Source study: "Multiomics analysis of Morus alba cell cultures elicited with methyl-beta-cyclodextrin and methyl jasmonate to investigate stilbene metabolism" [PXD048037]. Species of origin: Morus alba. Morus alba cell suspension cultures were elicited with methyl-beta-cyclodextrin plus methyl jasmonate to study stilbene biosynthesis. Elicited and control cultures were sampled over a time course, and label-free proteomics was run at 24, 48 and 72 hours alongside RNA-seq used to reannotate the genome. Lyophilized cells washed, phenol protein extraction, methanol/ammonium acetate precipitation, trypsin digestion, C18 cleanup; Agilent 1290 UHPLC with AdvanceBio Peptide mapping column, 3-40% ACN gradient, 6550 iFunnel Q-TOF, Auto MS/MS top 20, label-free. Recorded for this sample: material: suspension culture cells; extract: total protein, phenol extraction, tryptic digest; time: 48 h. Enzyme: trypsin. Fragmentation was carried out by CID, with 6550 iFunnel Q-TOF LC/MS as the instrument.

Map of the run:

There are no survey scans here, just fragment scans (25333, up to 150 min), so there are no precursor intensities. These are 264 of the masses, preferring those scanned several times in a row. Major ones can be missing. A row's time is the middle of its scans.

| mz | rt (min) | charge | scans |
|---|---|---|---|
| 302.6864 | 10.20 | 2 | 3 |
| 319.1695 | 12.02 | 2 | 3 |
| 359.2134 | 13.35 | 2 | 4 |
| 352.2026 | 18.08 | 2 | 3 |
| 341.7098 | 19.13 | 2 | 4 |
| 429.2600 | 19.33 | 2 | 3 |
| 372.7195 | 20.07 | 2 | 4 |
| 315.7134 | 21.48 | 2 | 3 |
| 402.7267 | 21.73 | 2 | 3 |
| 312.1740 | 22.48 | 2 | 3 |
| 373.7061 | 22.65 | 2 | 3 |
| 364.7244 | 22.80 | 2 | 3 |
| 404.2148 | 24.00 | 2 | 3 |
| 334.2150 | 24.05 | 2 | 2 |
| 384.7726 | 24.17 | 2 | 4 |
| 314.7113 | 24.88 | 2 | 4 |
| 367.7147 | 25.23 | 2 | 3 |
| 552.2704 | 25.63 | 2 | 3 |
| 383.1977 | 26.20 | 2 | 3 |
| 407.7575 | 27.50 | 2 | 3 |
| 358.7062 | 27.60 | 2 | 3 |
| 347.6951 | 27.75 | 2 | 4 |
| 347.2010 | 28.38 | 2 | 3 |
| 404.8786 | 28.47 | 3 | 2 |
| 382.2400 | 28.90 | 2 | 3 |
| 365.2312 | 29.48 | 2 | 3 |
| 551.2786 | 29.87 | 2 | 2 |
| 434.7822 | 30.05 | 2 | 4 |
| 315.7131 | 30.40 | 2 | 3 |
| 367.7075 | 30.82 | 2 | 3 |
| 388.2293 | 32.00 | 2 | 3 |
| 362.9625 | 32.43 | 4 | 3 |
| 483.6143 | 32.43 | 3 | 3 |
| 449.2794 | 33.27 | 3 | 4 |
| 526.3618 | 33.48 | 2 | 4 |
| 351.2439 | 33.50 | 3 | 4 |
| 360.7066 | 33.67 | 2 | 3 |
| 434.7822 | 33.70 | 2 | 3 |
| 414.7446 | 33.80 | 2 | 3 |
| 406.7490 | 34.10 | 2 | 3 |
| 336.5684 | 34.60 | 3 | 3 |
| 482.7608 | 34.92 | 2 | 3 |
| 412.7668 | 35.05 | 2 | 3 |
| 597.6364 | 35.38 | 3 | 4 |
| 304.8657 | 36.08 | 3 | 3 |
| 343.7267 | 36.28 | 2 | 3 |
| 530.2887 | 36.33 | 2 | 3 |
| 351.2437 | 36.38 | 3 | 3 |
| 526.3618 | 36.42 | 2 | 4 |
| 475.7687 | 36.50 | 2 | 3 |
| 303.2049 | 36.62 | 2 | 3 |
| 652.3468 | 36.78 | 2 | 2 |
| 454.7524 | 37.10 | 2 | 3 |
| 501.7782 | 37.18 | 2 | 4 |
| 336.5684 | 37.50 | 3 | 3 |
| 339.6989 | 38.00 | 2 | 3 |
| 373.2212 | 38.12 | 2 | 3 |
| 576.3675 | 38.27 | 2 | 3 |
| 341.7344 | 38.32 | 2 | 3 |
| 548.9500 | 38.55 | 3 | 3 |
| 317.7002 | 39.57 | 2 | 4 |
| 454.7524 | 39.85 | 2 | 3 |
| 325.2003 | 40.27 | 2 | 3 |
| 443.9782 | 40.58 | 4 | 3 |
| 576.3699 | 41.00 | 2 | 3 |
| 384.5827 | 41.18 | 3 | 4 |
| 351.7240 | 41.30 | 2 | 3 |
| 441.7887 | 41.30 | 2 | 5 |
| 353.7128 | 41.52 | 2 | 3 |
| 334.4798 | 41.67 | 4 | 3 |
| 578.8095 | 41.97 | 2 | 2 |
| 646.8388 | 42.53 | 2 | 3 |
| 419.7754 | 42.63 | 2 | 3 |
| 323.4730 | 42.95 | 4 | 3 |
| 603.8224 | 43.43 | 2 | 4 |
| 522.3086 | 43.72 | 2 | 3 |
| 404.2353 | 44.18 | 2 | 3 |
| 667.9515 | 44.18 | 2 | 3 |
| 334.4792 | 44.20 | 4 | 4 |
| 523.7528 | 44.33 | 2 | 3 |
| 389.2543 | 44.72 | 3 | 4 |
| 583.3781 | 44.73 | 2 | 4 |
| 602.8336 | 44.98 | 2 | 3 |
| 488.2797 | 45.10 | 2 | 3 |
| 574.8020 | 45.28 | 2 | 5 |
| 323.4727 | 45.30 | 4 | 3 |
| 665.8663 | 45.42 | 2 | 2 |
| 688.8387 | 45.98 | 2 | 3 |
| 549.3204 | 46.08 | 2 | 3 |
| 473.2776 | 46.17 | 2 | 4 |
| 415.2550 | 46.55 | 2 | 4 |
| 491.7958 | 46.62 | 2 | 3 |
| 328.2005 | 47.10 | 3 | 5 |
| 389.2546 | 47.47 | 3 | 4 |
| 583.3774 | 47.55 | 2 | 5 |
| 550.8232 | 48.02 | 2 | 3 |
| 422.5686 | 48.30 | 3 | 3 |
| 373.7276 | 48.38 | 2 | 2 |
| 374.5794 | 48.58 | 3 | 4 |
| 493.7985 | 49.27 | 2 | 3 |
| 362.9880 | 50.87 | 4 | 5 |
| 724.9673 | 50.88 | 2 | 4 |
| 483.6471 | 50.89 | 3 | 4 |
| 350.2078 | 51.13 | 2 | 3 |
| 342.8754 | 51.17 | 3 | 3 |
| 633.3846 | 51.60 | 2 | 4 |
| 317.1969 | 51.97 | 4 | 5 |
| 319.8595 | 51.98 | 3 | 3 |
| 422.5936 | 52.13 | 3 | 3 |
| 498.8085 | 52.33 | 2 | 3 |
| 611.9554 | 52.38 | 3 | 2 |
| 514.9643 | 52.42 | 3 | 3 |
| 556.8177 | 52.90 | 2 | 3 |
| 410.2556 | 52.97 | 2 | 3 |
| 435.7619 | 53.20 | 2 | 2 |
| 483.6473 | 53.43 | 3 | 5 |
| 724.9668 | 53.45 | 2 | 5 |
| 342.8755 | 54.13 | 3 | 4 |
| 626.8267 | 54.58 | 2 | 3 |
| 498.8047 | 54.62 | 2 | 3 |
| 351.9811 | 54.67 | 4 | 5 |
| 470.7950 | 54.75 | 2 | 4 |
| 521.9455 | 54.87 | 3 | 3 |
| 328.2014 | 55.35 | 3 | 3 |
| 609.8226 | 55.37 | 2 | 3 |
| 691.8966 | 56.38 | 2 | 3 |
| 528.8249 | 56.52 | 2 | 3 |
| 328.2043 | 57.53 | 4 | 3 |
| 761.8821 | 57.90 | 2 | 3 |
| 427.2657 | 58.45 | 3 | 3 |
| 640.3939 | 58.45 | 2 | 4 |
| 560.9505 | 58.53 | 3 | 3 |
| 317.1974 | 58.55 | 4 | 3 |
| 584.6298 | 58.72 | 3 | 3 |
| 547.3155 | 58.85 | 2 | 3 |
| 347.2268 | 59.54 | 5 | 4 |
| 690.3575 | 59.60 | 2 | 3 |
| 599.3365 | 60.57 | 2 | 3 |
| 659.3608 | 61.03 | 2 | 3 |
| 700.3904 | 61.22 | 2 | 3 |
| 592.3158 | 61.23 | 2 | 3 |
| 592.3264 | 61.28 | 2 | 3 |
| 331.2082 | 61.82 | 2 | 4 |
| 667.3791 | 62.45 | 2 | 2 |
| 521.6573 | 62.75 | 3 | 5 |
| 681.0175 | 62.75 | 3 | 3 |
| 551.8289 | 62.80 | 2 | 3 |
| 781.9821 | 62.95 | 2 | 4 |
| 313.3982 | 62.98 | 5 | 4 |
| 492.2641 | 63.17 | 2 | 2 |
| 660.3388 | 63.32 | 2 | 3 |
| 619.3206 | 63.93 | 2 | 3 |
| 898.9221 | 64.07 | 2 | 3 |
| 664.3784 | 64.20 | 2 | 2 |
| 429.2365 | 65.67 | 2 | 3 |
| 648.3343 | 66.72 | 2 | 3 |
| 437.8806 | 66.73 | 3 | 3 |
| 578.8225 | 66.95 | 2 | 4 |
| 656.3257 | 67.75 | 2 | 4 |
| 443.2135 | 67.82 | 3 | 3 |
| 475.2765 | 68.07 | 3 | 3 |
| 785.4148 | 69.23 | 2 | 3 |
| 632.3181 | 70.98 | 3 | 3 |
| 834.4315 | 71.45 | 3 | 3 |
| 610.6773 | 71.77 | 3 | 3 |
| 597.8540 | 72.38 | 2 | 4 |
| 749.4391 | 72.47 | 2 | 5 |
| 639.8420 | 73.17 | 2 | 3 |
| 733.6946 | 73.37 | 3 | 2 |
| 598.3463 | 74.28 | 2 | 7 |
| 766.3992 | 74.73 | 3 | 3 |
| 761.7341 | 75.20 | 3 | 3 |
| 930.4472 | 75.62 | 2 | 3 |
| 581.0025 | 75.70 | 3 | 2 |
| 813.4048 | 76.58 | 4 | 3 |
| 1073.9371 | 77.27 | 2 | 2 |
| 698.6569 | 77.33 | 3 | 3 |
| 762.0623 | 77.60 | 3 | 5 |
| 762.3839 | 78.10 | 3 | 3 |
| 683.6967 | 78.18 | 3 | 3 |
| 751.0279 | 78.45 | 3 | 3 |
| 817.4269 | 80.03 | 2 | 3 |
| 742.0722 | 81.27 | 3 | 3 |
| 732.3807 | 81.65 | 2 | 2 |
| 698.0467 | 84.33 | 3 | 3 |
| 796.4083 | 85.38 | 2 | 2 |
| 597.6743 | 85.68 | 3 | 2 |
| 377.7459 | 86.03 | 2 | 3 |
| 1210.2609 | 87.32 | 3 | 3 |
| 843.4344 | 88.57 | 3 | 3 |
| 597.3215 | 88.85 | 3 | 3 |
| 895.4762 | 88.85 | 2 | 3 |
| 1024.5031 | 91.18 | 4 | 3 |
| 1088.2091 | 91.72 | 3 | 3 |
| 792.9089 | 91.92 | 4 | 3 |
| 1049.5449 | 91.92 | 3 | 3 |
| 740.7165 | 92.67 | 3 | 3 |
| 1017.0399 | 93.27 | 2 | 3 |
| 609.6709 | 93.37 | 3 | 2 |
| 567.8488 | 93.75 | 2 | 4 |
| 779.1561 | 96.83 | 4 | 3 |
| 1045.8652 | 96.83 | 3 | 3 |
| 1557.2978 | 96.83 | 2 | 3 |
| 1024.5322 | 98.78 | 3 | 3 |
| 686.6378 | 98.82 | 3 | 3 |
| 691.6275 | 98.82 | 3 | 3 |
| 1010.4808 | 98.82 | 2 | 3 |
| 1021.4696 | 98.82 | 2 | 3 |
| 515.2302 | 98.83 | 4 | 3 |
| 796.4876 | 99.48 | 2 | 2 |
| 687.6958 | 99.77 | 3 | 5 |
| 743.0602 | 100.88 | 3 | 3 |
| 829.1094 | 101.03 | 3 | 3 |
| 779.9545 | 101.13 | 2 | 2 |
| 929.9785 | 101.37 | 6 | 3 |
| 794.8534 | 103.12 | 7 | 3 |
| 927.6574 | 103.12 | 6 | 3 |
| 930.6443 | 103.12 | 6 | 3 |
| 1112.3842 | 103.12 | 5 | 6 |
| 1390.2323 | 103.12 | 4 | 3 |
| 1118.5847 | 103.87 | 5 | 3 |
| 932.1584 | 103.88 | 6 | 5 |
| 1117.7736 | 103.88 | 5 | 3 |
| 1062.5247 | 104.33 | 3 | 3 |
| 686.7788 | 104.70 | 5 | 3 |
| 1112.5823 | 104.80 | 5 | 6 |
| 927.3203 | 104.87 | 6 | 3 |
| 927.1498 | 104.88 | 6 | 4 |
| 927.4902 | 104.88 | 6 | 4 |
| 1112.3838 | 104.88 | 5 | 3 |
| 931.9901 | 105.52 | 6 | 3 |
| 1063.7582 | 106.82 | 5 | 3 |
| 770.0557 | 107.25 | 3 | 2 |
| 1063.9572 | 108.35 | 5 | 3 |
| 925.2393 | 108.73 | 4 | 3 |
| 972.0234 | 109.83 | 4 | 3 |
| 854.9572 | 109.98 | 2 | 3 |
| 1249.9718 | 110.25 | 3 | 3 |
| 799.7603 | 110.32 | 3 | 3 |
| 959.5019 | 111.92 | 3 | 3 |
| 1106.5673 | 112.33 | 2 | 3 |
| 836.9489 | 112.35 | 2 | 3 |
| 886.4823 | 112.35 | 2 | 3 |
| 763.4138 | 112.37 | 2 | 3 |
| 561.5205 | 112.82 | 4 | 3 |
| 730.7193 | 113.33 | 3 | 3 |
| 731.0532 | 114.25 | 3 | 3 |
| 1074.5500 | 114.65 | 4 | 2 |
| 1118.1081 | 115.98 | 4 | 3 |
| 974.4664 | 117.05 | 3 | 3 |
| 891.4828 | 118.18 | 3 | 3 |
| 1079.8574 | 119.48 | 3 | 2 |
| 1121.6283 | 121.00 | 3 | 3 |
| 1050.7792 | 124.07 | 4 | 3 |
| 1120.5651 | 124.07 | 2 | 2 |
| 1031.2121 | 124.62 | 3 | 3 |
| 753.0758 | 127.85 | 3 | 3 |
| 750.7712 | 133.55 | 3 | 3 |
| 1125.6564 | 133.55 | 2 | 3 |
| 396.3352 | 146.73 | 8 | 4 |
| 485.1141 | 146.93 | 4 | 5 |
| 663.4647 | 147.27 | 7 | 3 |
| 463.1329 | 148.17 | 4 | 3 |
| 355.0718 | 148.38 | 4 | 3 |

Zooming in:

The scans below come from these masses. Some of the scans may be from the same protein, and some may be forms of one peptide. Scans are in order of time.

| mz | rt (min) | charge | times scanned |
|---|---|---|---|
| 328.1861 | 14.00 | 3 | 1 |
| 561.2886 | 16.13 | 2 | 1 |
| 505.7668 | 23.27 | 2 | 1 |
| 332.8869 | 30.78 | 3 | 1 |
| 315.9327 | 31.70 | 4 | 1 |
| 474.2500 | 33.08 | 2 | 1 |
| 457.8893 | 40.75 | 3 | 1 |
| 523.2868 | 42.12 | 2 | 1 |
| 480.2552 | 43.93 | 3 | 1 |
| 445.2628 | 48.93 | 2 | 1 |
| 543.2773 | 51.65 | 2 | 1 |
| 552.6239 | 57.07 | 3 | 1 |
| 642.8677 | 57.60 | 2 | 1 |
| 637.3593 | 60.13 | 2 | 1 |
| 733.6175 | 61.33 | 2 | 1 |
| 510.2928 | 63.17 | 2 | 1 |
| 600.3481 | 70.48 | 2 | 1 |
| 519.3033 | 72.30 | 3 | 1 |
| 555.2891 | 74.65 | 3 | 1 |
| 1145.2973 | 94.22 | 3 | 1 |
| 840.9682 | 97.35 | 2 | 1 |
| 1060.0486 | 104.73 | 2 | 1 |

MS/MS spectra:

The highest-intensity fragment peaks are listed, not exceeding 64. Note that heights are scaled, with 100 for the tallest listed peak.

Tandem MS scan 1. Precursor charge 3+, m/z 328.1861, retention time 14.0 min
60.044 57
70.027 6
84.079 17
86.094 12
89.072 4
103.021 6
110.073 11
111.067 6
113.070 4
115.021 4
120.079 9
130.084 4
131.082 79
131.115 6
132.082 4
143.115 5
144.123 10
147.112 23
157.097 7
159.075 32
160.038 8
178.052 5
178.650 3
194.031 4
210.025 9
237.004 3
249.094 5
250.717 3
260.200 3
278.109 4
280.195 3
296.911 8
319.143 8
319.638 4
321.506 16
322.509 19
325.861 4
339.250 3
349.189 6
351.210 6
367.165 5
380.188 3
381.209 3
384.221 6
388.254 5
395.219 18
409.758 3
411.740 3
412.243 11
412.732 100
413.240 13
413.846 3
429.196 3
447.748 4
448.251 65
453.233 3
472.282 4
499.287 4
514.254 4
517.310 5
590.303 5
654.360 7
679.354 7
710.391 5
Identified fragments:
  147.112 y1
  260.200 y2
  388.254 y3
  654.360 y5
  384.221 y6(2+)
  412.732 y7(2+)
  448.251 y8(2+)
  159.075 b2
  130.084 y1-NH3
  499.287 y4-H2O
  60.044 a1
  131.082 a2
  322.509 precursor-NH3(3+)
  380.188 int LHE
  84.079 imm. K-NH3
  86.094 imm. L/I
  110.073 imm. H
Top hit: SAGLHEQIK
Chance of being right: 90%
Protein: glucan endo-1,3-beta-D-glucosidase (V5XWU1, Morus alba)

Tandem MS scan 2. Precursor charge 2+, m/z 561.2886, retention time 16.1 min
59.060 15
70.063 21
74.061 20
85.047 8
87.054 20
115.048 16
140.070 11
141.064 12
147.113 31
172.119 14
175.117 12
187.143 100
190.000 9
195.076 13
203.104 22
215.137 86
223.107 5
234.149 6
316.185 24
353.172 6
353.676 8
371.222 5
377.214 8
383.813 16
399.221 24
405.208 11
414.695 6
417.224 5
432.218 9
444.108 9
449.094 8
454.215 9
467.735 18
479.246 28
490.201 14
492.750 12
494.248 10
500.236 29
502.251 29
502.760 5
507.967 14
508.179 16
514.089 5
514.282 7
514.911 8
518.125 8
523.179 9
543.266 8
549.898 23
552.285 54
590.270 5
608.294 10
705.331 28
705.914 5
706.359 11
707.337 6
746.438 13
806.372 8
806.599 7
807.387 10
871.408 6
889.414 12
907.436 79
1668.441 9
Identified fragments:
  147.113 y1
  234.149 y2
  479.246 y5
  608.294 y6
  705.331 y7
  353.172 y7(2+)
  907.436 y9
  454.215 y9(2+)
  215.137 b2
  316.185 b3
  514.282 b5
  590.270 y6-H2O
  889.414 y9-H2O
  502.251 y10-NH3(2+)
  399.221 b4-H2O
  74.061 a1
  187.143 a2
  552.285 precursor-H2O(2+)
  203.104 int TT
  70.063 imm. P
Top hit: TLTTPETGSSK
Chance of being right: 99%
Protein: RRM domain-containing protein (L484_018090, W9R5T2, Morus notabilis)

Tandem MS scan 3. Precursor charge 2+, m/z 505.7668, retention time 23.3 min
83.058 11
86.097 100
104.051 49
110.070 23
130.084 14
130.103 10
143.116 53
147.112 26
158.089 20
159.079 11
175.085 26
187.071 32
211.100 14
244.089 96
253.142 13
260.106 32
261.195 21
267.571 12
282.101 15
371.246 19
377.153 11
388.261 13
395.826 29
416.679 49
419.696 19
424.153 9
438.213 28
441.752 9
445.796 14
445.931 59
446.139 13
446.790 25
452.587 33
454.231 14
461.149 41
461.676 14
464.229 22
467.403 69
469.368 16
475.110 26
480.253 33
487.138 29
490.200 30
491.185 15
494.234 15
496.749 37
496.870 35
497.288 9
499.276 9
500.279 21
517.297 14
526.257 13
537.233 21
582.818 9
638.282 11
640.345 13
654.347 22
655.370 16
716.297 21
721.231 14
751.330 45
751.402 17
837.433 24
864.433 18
Against scan 1, the neutral mass is about 27.98 Da heavier. The peaks in common include that scan's y1, y3 and y5.
Identified fragments:
  147.112 y1
  388.261 y3
  517.297 y4
  654.347 y5
  187.071 b2
  244.089 b3
  494.234 b5
  751.330 b7
  864.433 b8
  130.084 y1-NH3
  500.279 y4-NH3
  159.079 a2
  86.097 imm. L/I
  110.070 imm. H
Top hit: [Formyl]-SAGLHEQIK
Chance of being right: 75%
Could also be: S[Formyl]AGLHEQIK, 15%
The peaks do not settle the modification site.
Protein: glucan endo-1,3-beta-D-glucosidase (V5XWU1, Morus alba)

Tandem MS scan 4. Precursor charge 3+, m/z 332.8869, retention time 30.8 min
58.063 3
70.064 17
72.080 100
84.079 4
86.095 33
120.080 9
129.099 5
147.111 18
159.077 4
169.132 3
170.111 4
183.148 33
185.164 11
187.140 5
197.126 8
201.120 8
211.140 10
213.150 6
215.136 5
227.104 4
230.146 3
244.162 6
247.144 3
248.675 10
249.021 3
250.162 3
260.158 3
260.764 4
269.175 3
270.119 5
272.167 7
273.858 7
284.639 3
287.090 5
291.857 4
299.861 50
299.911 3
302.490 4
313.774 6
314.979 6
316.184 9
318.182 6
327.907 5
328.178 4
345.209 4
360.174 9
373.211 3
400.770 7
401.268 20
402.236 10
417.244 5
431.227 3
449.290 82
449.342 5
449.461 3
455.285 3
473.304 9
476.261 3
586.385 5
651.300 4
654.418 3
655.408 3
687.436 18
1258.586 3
Identified fragments:
  147.111 y1
  244.162 y2
  473.304 y4
  586.385 y5
  687.436 y6
  449.290 y8(2+)
  299.861 y8(3+)
  197.126 b2
  129.099 y1-H2O
  455.285 y4-H2O
  169.132 a2
  183.148 int PI-CO
  211.140 int PI
  215.136 int IT
  230.146 int TK
  316.184 int TIT
  70.064 imm. P
  72.080 imm. V
  84.079 imm. K-NH3
  86.095 imm. L/I
Top hit: VPITITKPK
Chance of being right: 98%
Protein: Tripeptidyl-peptidase 2 (L484_006502, W9SA17, Morus notabilis)

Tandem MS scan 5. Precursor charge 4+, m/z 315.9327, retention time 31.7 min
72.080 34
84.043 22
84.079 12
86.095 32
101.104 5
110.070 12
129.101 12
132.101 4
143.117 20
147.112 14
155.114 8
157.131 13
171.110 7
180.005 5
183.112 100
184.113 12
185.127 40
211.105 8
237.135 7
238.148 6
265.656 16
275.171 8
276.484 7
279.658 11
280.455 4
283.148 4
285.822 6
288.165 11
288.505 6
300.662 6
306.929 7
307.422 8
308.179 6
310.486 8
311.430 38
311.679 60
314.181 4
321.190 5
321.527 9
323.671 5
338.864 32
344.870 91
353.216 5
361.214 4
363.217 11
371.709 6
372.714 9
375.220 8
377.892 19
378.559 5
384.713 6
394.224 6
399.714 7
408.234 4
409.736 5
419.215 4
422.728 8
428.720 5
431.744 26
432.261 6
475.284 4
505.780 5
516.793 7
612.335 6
Identified fragments:
  147.112 y1
  275.171 y3
  475.284 y5
  238.148 y5(2+)
  612.335 y6
  363.217 y7(2+)
  431.744 y8(2+)
  288.165 y8(3+)
  321.190 y9(3+)
  516.793 y10(2+)
  344.870 y10(3+)
  377.892 y11(3+)
  129.101 y1-H2O
  211.105 b2-H2O
  384.713 b7-H2O(2+)
  311.430 precursor-H2O(4+)
  311.679 precursor-NH3(4+)
  237.135 int VH
  72.080 imm. V
  84.043 imm. E-H2O
  84.079 imm. K-NH3
  86.095 imm. L/I
  110.070 imm. H
Top hit: EVAVHLHSLGAK
Chance of being right: 99%
Protein: fructose-bisphosphate aldolase (L484_022958, W9RFS1, Morus notabilis)

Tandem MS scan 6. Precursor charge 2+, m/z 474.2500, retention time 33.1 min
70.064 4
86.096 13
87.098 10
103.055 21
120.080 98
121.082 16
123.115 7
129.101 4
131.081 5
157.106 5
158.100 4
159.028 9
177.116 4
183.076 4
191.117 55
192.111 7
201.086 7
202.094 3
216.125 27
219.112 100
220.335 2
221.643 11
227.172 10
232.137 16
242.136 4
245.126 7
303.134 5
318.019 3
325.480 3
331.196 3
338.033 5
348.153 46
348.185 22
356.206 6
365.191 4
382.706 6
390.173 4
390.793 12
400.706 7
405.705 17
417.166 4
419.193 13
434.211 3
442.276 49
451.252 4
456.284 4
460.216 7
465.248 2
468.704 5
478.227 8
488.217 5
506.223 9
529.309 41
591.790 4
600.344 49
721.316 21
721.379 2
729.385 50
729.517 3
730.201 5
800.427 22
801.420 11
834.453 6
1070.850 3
Identified fragments:
  232.137 y2
  442.276 y4
  221.643 y4(2+)
  529.309 y5
  600.344 y6
  729.385 y7
  365.191 y7(2+)
  800.427 y8
  219.112 b2
  348.153 b3
  419.193 b4
  506.223 b5
  488.217 b5-H2O
  191.117 a2
  478.227 a5
  465.248 precursor-H2O(2+)
  183.076 int AE-H2O
  201.086 int AE
  70.064 imm. P
  86.096 imm. L/I
  120.080 imm. F
  121.082 imm. F iso1
Top hit: FAEASPLGR
Chance of being right: 99%
Protein: fructose-bisphosphate aldolase (L484_022958, W9RFS1, Morus notabilis)

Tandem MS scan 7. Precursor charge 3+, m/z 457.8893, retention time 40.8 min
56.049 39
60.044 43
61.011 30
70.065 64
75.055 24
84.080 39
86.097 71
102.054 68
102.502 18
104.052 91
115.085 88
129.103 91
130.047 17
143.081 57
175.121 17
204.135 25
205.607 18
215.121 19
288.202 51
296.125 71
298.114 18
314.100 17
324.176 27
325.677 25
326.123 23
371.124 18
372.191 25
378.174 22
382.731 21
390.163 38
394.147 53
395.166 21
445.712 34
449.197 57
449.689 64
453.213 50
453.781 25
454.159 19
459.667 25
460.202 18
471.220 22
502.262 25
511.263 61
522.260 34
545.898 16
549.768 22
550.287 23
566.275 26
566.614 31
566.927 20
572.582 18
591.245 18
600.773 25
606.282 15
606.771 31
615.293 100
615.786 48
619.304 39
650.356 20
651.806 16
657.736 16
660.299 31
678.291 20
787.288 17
Identified fragments:
  175.121 y1
  288.202 y2
  550.287 y4
  324.176 y5(2+)
  549.768 y9(2+)
  615.293 y10(2+)
  143.081 b2
  606.282 y10-H2O(2+)
  606.771 y10-NH3(2+)
  115.085 a2
  395.166 int HQE
  70.065 imm. P
  86.097 imm. L/I
  102.054 imm. E
  104.052 imm. M
Top hit: AAMGHQEPFDLR
Chance of being right: 95%
Protein: non-reducing end alpha-L-arabinofuranosidase (L484_027934, W9SI03, Morus notabilis)

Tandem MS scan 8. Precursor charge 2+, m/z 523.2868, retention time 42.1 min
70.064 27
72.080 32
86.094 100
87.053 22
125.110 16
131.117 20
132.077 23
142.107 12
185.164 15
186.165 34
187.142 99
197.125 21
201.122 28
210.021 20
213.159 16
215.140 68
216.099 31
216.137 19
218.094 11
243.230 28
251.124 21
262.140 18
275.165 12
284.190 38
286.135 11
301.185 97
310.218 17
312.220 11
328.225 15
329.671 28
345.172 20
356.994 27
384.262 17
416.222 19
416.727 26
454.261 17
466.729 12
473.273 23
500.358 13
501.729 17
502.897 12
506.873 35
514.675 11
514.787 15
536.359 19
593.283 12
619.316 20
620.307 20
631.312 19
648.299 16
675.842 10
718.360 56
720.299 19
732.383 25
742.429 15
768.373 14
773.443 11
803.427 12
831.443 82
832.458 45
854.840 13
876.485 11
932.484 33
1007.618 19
Identified fragments:
  301.185 y3
  631.312 y6
  718.360 y7
  831.443 y8
  416.222 y8(2+)
  932.484 y9
  215.140 b2
  328.225 b3
  197.125 b2-H2O
  310.218 b3-H2O
  454.261 b5-H2O
  187.142 a2
  201.122 int IS
  70.064 imm. P
  86.094 imm. L/I
Top hit: ITISGC[Carbamidomethyl]IPGK
Chance of being right: 95%
Protein: Uncharacterized protein (L484_000569, W9SEW8, Morus notabilis)

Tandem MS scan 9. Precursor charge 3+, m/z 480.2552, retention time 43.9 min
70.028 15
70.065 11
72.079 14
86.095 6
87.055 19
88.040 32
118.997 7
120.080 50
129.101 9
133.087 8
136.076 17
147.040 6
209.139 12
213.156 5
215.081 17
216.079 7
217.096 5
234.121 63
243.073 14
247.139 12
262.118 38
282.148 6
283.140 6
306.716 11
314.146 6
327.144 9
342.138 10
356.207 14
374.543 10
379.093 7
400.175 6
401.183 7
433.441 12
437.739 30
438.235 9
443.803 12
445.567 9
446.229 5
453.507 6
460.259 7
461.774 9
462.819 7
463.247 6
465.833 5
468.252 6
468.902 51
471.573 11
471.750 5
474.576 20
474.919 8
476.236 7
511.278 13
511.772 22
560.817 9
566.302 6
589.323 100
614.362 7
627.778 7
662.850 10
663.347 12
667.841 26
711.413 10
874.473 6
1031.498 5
Identified fragments:
  614.362 y5
  711.413 y6
  356.207 y6(2+)
  874.473 y7
  437.739 y7(2+)
  511.278 y8(2+)
  560.817 y9(2+)
  589.323 y10(2+)
  662.850 y11(2+)
  262.118 b2
  129.101 y1-H2O
  401.183 b4-NH3
  87.055 a1
  234.121 a2
  474.576 precursor-NH3(3+)
  468.252 int PNKQ
  70.065 imm. P
  72.079 imm. V
  120.080 imm. F
  136.076 imm. Y
  663.347 y11(2+) iso1
Top hit: NFGVFYPNKQPK
Chance of being right: 99%
Protein: glucan endo-1,3-beta-D-glucosidase (V5XWU1, Morus alba)

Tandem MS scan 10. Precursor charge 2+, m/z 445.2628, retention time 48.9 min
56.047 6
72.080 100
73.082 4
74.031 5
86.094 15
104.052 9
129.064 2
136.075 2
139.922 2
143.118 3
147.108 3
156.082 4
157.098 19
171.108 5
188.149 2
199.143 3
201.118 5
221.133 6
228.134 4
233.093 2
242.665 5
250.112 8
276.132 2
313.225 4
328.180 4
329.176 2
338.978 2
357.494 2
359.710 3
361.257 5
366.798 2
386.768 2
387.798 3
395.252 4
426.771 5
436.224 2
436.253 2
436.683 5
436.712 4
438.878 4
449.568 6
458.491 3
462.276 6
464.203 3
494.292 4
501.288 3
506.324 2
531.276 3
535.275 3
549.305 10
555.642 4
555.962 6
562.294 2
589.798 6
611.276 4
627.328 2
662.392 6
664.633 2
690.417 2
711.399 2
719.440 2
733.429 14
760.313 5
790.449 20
Identified fragments:
  462.276 y4
  549.305 y5
  662.392 y6
  733.429 y7
  790.449 y8
  157.098 b2
  228.134 b3
  233.093 y2-NH3
  436.253 precursor-H2O(2+)
  129.064 int GA
  72.080 imm. V
  86.094 imm. L/I
  73.082 imm. V iso1
Top hit: VGALSIVCK
Chance of being right: 98%
Protein: Aspartate aminotransferase (L484_007268, W9S171, Morus notabilis)

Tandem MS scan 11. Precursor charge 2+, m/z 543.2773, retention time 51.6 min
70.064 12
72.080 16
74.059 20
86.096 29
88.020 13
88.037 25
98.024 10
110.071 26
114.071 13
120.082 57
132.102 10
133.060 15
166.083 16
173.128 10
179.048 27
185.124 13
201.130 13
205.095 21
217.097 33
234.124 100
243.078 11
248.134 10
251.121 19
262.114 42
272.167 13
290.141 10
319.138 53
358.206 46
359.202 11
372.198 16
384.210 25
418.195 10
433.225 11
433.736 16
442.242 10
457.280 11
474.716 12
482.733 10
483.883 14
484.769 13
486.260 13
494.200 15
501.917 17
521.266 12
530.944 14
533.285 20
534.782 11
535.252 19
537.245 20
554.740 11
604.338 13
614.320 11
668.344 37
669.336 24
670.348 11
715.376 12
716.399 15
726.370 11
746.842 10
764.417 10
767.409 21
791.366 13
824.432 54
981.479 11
Against scan 9, this peptide measures about 353.20 Da lighter. Recurring here: that scan's b2. Shifted by that mass, divided by the ion's charge: that scan's y6 to 358.206 (y3 here), y7 to 521.266 (y4 here), y9(2+) to 384.210 (y6(2+) here), y11(2+) to 486.260 (y8(2+) here).
Identified fragments:
  358.206 y3
  521.266 y4
  668.344 y5
  767.409 y6
  384.210 y6(2+)
  824.432 y7
  486.260 y8(2+)
  262.114 b2
  319.138 b3
  234.124 a2
  70.064 imm. P
  72.080 imm. V
  120.082 imm. F
Top hit: NFGVFYPNK
Chance of being right: 99%
Protein: glucan endo-1,3-beta-D-glucosidase (V5XWU1, Morus alba)

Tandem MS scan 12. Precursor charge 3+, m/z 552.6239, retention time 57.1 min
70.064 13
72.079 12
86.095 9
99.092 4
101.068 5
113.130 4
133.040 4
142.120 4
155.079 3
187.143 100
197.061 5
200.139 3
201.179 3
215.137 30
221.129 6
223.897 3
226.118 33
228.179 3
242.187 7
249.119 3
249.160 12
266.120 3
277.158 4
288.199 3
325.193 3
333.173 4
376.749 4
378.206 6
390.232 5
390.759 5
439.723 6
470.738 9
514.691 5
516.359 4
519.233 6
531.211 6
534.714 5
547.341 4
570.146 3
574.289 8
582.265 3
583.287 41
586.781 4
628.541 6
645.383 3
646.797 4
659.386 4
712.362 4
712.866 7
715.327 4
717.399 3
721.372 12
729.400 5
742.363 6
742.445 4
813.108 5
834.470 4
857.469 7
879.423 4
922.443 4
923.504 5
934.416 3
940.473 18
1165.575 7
Identified fragments:
  742.363 y6
  940.473 y8
  470.738 y8(2+)
  1165.575 y10
  583.287 y10(2+)
  721.372 y12(2+)
  215.137 b2
  378.206 b3
  922.443 y8-H2O
  574.289 y10-H2O(2+)
  712.362 y12-H2O(2+)
  712.866 y12-NH3(2+)
  187.143 a2
  226.118 int PQ
  70.064 imm. P
  86.095 imm. L/I
Top hit: TIYIPQPTWGNHTK
Chance of being right: 90%
Protein: Aspartate aminotransferase (L484_007268, W9S171, Morus notabilis)

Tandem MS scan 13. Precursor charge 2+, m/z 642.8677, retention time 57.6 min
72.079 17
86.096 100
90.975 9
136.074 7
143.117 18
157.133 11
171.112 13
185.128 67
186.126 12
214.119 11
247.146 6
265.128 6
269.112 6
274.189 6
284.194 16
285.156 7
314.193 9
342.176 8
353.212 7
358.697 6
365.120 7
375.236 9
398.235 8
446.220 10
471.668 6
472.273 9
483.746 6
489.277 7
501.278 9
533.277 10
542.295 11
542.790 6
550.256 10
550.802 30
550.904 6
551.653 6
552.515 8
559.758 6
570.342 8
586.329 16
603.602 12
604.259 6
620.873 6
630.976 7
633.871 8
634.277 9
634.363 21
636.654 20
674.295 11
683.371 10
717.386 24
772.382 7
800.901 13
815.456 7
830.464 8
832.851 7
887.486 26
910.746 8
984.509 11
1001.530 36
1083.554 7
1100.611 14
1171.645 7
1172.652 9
Identified fragments:
  274.189 y2
  375.236 y3
  489.277 y4
  717.386 y6
  830.464 y7
  887.486 y8
  1001.530 y9
  501.278 y9(2+)
  1100.611 y10
  550.802 y10(2+)
  1171.645 y11
  586.329 y11(2+)
  185.128 b2
  284.194 b3
  398.235 b4
  683.371 b7
  984.509 y9-NH3
  542.295 y10-NH3(2+)
  157.133 a2
  633.871 precursor-H2O(2+)
  634.363 precursor-NH3(2+)
  143.117 int AV-CO
  171.112 int AV
  214.119 int VN
  285.156 int AVN
  342.176 int AVNG
  72.079 imm. V
  86.096 imm. L/I
  1172.652 y11 iso1
Top hit: IAVNGLDLNTVR
Chance of being right: 99%
Protein: non-reducing end alpha-L-arabinofuranosidase (L484_027934, W9SI03, Morus notabilis)

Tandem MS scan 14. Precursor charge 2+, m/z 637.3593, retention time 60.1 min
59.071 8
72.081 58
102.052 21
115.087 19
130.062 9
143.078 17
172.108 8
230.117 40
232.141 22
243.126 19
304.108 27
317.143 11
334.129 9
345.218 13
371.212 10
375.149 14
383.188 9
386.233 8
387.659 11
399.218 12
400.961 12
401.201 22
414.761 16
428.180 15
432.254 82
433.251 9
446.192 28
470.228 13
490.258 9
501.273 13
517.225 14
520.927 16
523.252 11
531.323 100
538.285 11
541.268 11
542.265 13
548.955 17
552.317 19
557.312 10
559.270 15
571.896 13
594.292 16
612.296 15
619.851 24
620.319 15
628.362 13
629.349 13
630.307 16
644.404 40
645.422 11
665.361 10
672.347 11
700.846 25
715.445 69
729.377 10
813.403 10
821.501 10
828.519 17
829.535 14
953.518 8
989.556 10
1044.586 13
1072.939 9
Identified fragments:
  232.141 y2
  345.218 y3
  432.254 y4
  531.323 y5
  644.404 y6
  715.445 y7
  828.519 y8
  414.761 y8(2+)
  1044.586 y10
  230.117 b3
  317.143 b4
  446.192 b5
  559.270 b6
  630.307 b7
  557.312 y11-H2O(2+)
  428.180 b5-H2O
  541.268 b6-H2O
  612.296 b7-H2O
  115.087 a2
  628.362 precursor-H2O(2+)
  375.149 int ASSE
  401.201 int SELA
  72.081 imm. V
Top hit: AASSELAIVSLGR
Chance of being right: 99%
Protein: Uncharacterized protein (L484_000569, W9SEW8, Morus notabilis)

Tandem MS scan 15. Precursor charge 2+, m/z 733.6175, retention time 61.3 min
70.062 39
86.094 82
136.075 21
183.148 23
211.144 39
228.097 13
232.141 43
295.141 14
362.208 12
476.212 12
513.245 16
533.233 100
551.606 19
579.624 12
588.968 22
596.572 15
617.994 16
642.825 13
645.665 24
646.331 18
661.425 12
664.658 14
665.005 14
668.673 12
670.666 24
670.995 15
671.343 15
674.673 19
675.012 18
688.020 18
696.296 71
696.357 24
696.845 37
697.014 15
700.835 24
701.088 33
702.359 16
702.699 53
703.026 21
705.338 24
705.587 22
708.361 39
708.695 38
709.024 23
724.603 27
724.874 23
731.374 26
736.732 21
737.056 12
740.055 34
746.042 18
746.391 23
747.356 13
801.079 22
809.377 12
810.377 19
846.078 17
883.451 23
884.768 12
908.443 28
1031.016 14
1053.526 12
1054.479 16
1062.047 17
Identified fragments: no assignments
Top hit: no confident match

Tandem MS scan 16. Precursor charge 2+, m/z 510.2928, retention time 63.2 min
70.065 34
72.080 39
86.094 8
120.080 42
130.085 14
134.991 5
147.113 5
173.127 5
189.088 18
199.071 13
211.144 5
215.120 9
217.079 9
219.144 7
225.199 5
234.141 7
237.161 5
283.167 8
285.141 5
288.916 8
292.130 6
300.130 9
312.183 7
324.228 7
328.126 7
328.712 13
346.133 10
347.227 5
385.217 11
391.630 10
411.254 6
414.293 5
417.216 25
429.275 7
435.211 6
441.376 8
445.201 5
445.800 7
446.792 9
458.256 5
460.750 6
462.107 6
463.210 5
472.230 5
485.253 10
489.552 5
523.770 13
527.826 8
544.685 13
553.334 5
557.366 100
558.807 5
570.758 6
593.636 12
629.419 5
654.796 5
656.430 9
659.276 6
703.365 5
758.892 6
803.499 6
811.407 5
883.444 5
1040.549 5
Identified fragments:
  147.113 y1
  234.141 y2
  347.227 y3
  557.366 y5
  656.430 y6
  803.499 y7
  217.079 b2
  463.210 b4
  130.085 y1-NH3
  199.071 b2-H2O
  346.133 b3-H2O
  445.201 b4-H2O
  189.088 a2
  211.144 int PL
  324.228 int PLL
  70.065 imm. P
  72.080 imm. V
  86.094 imm. L/I
  120.080 imm. F
Top hit: ESFVPLLSK
Chance of being right: 99%
Protein: Acetylornithine deacetylase (L484_023277, W9SCS1, Morus notabilis)

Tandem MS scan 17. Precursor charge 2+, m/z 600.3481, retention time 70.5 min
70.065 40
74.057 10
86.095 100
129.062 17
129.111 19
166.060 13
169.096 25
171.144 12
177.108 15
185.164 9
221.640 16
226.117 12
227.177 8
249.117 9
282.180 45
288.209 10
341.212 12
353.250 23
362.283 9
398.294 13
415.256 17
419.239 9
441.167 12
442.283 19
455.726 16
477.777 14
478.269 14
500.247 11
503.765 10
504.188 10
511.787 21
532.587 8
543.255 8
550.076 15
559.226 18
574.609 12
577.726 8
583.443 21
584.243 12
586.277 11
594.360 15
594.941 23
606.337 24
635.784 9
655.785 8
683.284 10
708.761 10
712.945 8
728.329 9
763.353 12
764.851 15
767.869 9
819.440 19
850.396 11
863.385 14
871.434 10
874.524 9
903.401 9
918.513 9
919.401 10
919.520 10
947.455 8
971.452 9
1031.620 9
Identified fragments:
  606.337 y5
  819.440 y7
  918.513 y8
  169.096 b2
  282.180 b3
  594.360 b6
  478.269 b5-NH3
  70.065 imm. P
  86.095 imm. L/I
  919.520 y8 iso1
Top hit: PALVNVFNAVR
Chance of being right: 50%
Protein: glucan endo-1,3-beta-D-glucosidase (V5XWU1, Morus alba), if the peptide is right

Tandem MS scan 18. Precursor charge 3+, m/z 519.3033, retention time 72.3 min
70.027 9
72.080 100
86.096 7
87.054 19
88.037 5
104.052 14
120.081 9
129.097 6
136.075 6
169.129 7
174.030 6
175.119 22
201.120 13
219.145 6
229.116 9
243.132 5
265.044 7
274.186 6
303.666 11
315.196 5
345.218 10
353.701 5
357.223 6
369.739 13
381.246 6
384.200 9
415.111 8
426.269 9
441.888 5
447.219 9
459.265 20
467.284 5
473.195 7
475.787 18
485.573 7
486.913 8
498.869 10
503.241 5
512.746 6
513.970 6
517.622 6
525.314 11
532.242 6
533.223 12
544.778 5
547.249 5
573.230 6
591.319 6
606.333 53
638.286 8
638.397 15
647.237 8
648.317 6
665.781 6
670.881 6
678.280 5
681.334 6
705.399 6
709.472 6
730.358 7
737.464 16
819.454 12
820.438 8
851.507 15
Identified fragments:
  175.119 y1
  274.186 y2
  345.218 y3
  459.265 y4
  606.333 y5
  303.666 y5(2+)
  705.399 y6
  819.454 y7
  201.120 b2
  357.223 b3
  525.314 b5
  638.397 b6
  737.464 b7
  851.507 b8
  475.787 b9(2+)
  467.284 b9-NH3(2+)
  709.472 a7
  381.246 int PALV
  426.269 int LVNV
  72.080 imm. V
  86.096 imm. L/I
  87.054 imm. N
  120.081 imm. F
Top hit: SLRPALVNVFNAVR
Chance of being right: 90%
Protein: glucan endo-1,3-beta-D-glucosidase (V5XWU1, Morus alba)

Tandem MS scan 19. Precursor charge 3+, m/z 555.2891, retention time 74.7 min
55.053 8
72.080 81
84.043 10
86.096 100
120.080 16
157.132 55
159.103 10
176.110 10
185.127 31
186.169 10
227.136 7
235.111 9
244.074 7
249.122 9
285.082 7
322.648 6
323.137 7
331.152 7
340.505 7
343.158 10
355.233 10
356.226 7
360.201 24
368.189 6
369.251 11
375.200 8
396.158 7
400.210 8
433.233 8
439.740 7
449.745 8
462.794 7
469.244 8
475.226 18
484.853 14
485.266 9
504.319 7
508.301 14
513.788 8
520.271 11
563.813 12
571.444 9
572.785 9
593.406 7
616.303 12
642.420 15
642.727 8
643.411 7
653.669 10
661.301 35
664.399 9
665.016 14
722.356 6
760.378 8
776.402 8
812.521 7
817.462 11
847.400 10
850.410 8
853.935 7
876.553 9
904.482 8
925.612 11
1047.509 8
Identified fragments:
  360.201 y3
  475.226 y4
  661.301 y5
  331.152 y5(2+)
  760.378 y6
  847.400 y7
  1047.509 y9
  572.785 y10(2+)
  616.303 y11(2+)
  185.127 b2
  433.233 b4
  520.271 b5
  904.482 b9
  322.648 y5-NH3(2+)
  157.132 a2
  249.122 int FT
  72.080 imm. V
  84.043 imm. Q-NH3
  86.096 imm. L/I
  120.080 imm. F
Top hit: ALFTSPSISVWDQGR
Chance of being right: 99%
Protein: glucan endo-1,3-beta-D-glucosidase (V5XWU1, Morus alba)

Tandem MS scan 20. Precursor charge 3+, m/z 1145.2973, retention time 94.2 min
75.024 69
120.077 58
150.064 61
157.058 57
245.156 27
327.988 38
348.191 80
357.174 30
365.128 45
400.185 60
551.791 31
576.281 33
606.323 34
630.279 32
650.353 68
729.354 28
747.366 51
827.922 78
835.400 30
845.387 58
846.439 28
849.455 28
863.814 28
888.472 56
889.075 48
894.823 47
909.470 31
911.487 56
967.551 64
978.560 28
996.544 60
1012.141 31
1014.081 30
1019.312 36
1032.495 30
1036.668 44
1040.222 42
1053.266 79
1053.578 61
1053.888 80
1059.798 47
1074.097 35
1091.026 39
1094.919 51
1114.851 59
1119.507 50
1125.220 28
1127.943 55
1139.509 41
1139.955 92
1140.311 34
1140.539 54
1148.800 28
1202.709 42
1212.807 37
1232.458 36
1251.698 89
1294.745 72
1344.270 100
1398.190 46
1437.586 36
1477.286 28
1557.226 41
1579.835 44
Identified fragments:
  1294.745 y24(2+)
  1344.270 y25(2+)
  348.191 b3
  747.366 b7
  846.439 b8
  729.354 b7-H2O
Top hit: YIAVGNEVSPIHQASLAQSLRPALVNVFNAVR
Chance of being right: 60%
Protein: glucan endo-1,3-beta-D-glucosidase (V5XWU1, Morus alba), if the peptide is right

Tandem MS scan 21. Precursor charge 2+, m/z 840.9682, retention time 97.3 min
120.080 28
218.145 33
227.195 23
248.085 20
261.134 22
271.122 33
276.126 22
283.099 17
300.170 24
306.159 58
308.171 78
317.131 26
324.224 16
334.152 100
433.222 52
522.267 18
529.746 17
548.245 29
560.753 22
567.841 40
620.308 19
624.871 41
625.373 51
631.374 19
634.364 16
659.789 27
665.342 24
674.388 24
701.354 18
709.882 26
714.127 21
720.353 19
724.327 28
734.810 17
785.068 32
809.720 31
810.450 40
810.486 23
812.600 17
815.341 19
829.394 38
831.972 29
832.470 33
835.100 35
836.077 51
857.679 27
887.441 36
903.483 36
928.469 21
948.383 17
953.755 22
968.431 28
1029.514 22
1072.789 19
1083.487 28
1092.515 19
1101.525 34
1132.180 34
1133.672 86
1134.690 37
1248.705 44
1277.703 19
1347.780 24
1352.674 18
Identified fragments:
  218.145 y2
  810.450 y7
  1133.672 y10
  1248.705 y11
  1347.780 y12
  674.388 y12(2+)
  334.152 b2
  433.222 b3
  548.245 b4
  1277.703 b11
  306.159 a2
  308.171 int IGH
  324.224 int PII
  120.080 imm. F
Top hit: WFVDPIIGHLVWAK
Chance of being right: 90%
Protein: glucan endo-1,3-beta-D-glucosidase (V5XWU1, Morus alba)

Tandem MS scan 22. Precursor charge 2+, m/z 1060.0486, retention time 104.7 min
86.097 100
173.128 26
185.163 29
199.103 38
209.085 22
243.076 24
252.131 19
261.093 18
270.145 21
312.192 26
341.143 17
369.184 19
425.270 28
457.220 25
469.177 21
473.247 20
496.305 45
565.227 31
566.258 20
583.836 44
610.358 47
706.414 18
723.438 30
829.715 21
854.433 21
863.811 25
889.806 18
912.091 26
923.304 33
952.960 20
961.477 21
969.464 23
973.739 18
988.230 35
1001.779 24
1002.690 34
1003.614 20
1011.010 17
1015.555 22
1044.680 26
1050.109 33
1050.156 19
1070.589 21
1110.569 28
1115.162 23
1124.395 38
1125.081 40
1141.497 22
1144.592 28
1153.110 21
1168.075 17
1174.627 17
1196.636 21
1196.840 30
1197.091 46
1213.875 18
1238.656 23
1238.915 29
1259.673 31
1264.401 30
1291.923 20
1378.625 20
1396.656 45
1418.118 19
Identified fragments:
  473.247 y4
  969.464 y8
  1396.656 y11
  312.192 b3
  425.270 b4
  496.305 b5
  610.358 b6
  723.438 b7
  369.184 y3-NH3
  1378.625 y11-H2O
  706.414 b7-NH3
  86.097 imm. L/I
Top hit: TPILANIYTYFSYVSNPR
Chance of being right: 90%
Protein: glucan endo-1,3-beta-D-glucosidase (V5XWU1, Morus alba)

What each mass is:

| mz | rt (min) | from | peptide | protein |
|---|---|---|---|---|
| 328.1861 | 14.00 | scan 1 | SAGLHEQIK | glucan endo-1,3-beta-D-glucosidase (V5XWU1) |
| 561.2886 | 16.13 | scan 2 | TLTTPETGSSK | RRM domain-containing protein (W9R5T2) |
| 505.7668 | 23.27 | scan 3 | [Formyl]-SAGLHEQIK (site uncertain) | glucan endo-1,3-beta-D-glucosidase (V5XWU1) |
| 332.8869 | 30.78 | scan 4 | VPITITKPK | Tripeptidyl-peptidase 2 (W9SA17) |
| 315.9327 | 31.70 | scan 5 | EVAVHLHSLGAK | fructose-bisphosphate aldolase (W9RFS1) |
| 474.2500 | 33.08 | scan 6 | FAEASPLGR | fructose-bisphosphate aldolase (W9RFS1) |
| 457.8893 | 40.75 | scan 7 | AAMGHQEPFDLR | non-reducing end alpha-L-arabinofuranosidase (W9SI03) |
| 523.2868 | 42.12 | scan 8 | ITISGC[Carbamidomethyl]IPGK | Uncharacterized protein (W9SEW8) |
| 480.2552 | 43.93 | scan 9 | NFGVFYPNKQPK | glucan endo-1,3-beta-D-glucosidase (V5XWU1) |
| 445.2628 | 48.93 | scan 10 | VGALSIVCK | Aspartate aminotransferase (W9S171) |
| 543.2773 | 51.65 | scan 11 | NFGVFYPNK | glucan endo-1,3-beta-D-glucosidase (V5XWU1) |
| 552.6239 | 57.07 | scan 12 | TIYIPQPTWGNHTK | Aspartate aminotransferase (W9S171) |
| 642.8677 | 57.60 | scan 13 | IAVNGLDLNTVR | non-reducing end alpha-L-arabinofuranosidase (W9SI03) |
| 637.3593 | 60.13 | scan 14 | AASSELAIVSLGR | Uncharacterized protein (W9SEW8) |
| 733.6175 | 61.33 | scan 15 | no label | - |
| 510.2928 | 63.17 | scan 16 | ESFVPLLSK | Acetylornithine deacetylase (W9SCS1) |
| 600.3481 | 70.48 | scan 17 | PALVNVFNAVR (uncertain) | glucan endo-1,3-beta-D-glucosidase (V5XWU1), if the peptide is right |
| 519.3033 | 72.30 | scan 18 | SLRPALVNVFNAVR | glucan endo-1,3-beta-D-glucosidase (V5XWU1) |
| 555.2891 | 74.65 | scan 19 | ALFTSPSISVWDQGR | glucan endo-1,3-beta-D-glucosidase (V5XWU1) |
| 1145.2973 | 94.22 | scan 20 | YIAVGNEVSPIHQASLAQSLRPALVNVFNAVR (uncertain) | glucan endo-1,3-beta-D-glucosidase (V5XWU1), if the peptide is right |
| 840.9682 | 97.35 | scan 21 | WFVDPIIGHLVWAK | glucan endo-1,3-beta-D-glucosidase (V5XWU1) |
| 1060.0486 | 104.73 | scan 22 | TPILANIYTYFSYVSNPR | glucan endo-1,3-beta-D-glucosidase (V5XWU1) |

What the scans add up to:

- Scans 1, 3, 9, 11, 18, 19, 21 and 22: 7 peptides of glucan endo-1,3-beta-D-glucosidase (V5XWU1, Morus alba). These scans cover residues 131-153, 180-211, 218-232 and 322-333 of its 342 residues. Scans 17 and 20 may belong here too.
- Scans 5 and 6: 2 peptides of fructose-bisphosphate aldolase (L484_022958, W9RFS1, Morus notabilis). These scans cover residues 25-36 and 210-218 of its 595 residues.
- Scans 7 and 13: 2 peptides of non-reducing end alpha-L-arabinofuranosidase (L484_027934, W9SI03, Morus notabilis). These scans cover residues 334-345 and 538-549 of its 620 residues.
- Scans 8 and 14: 2 peptides of Uncharacterized protein (L484_000569, W9SEW8, Morus notabilis). These scans cover residues 35-47 and 57-66 of its 85 residues.
- Scans 10 and 12: 2 peptides of Aspartate aminotransferase (L484_007268, W9S171, Morus notabilis). These scans cover residues 184-197 and 318-326 of its 463 residues.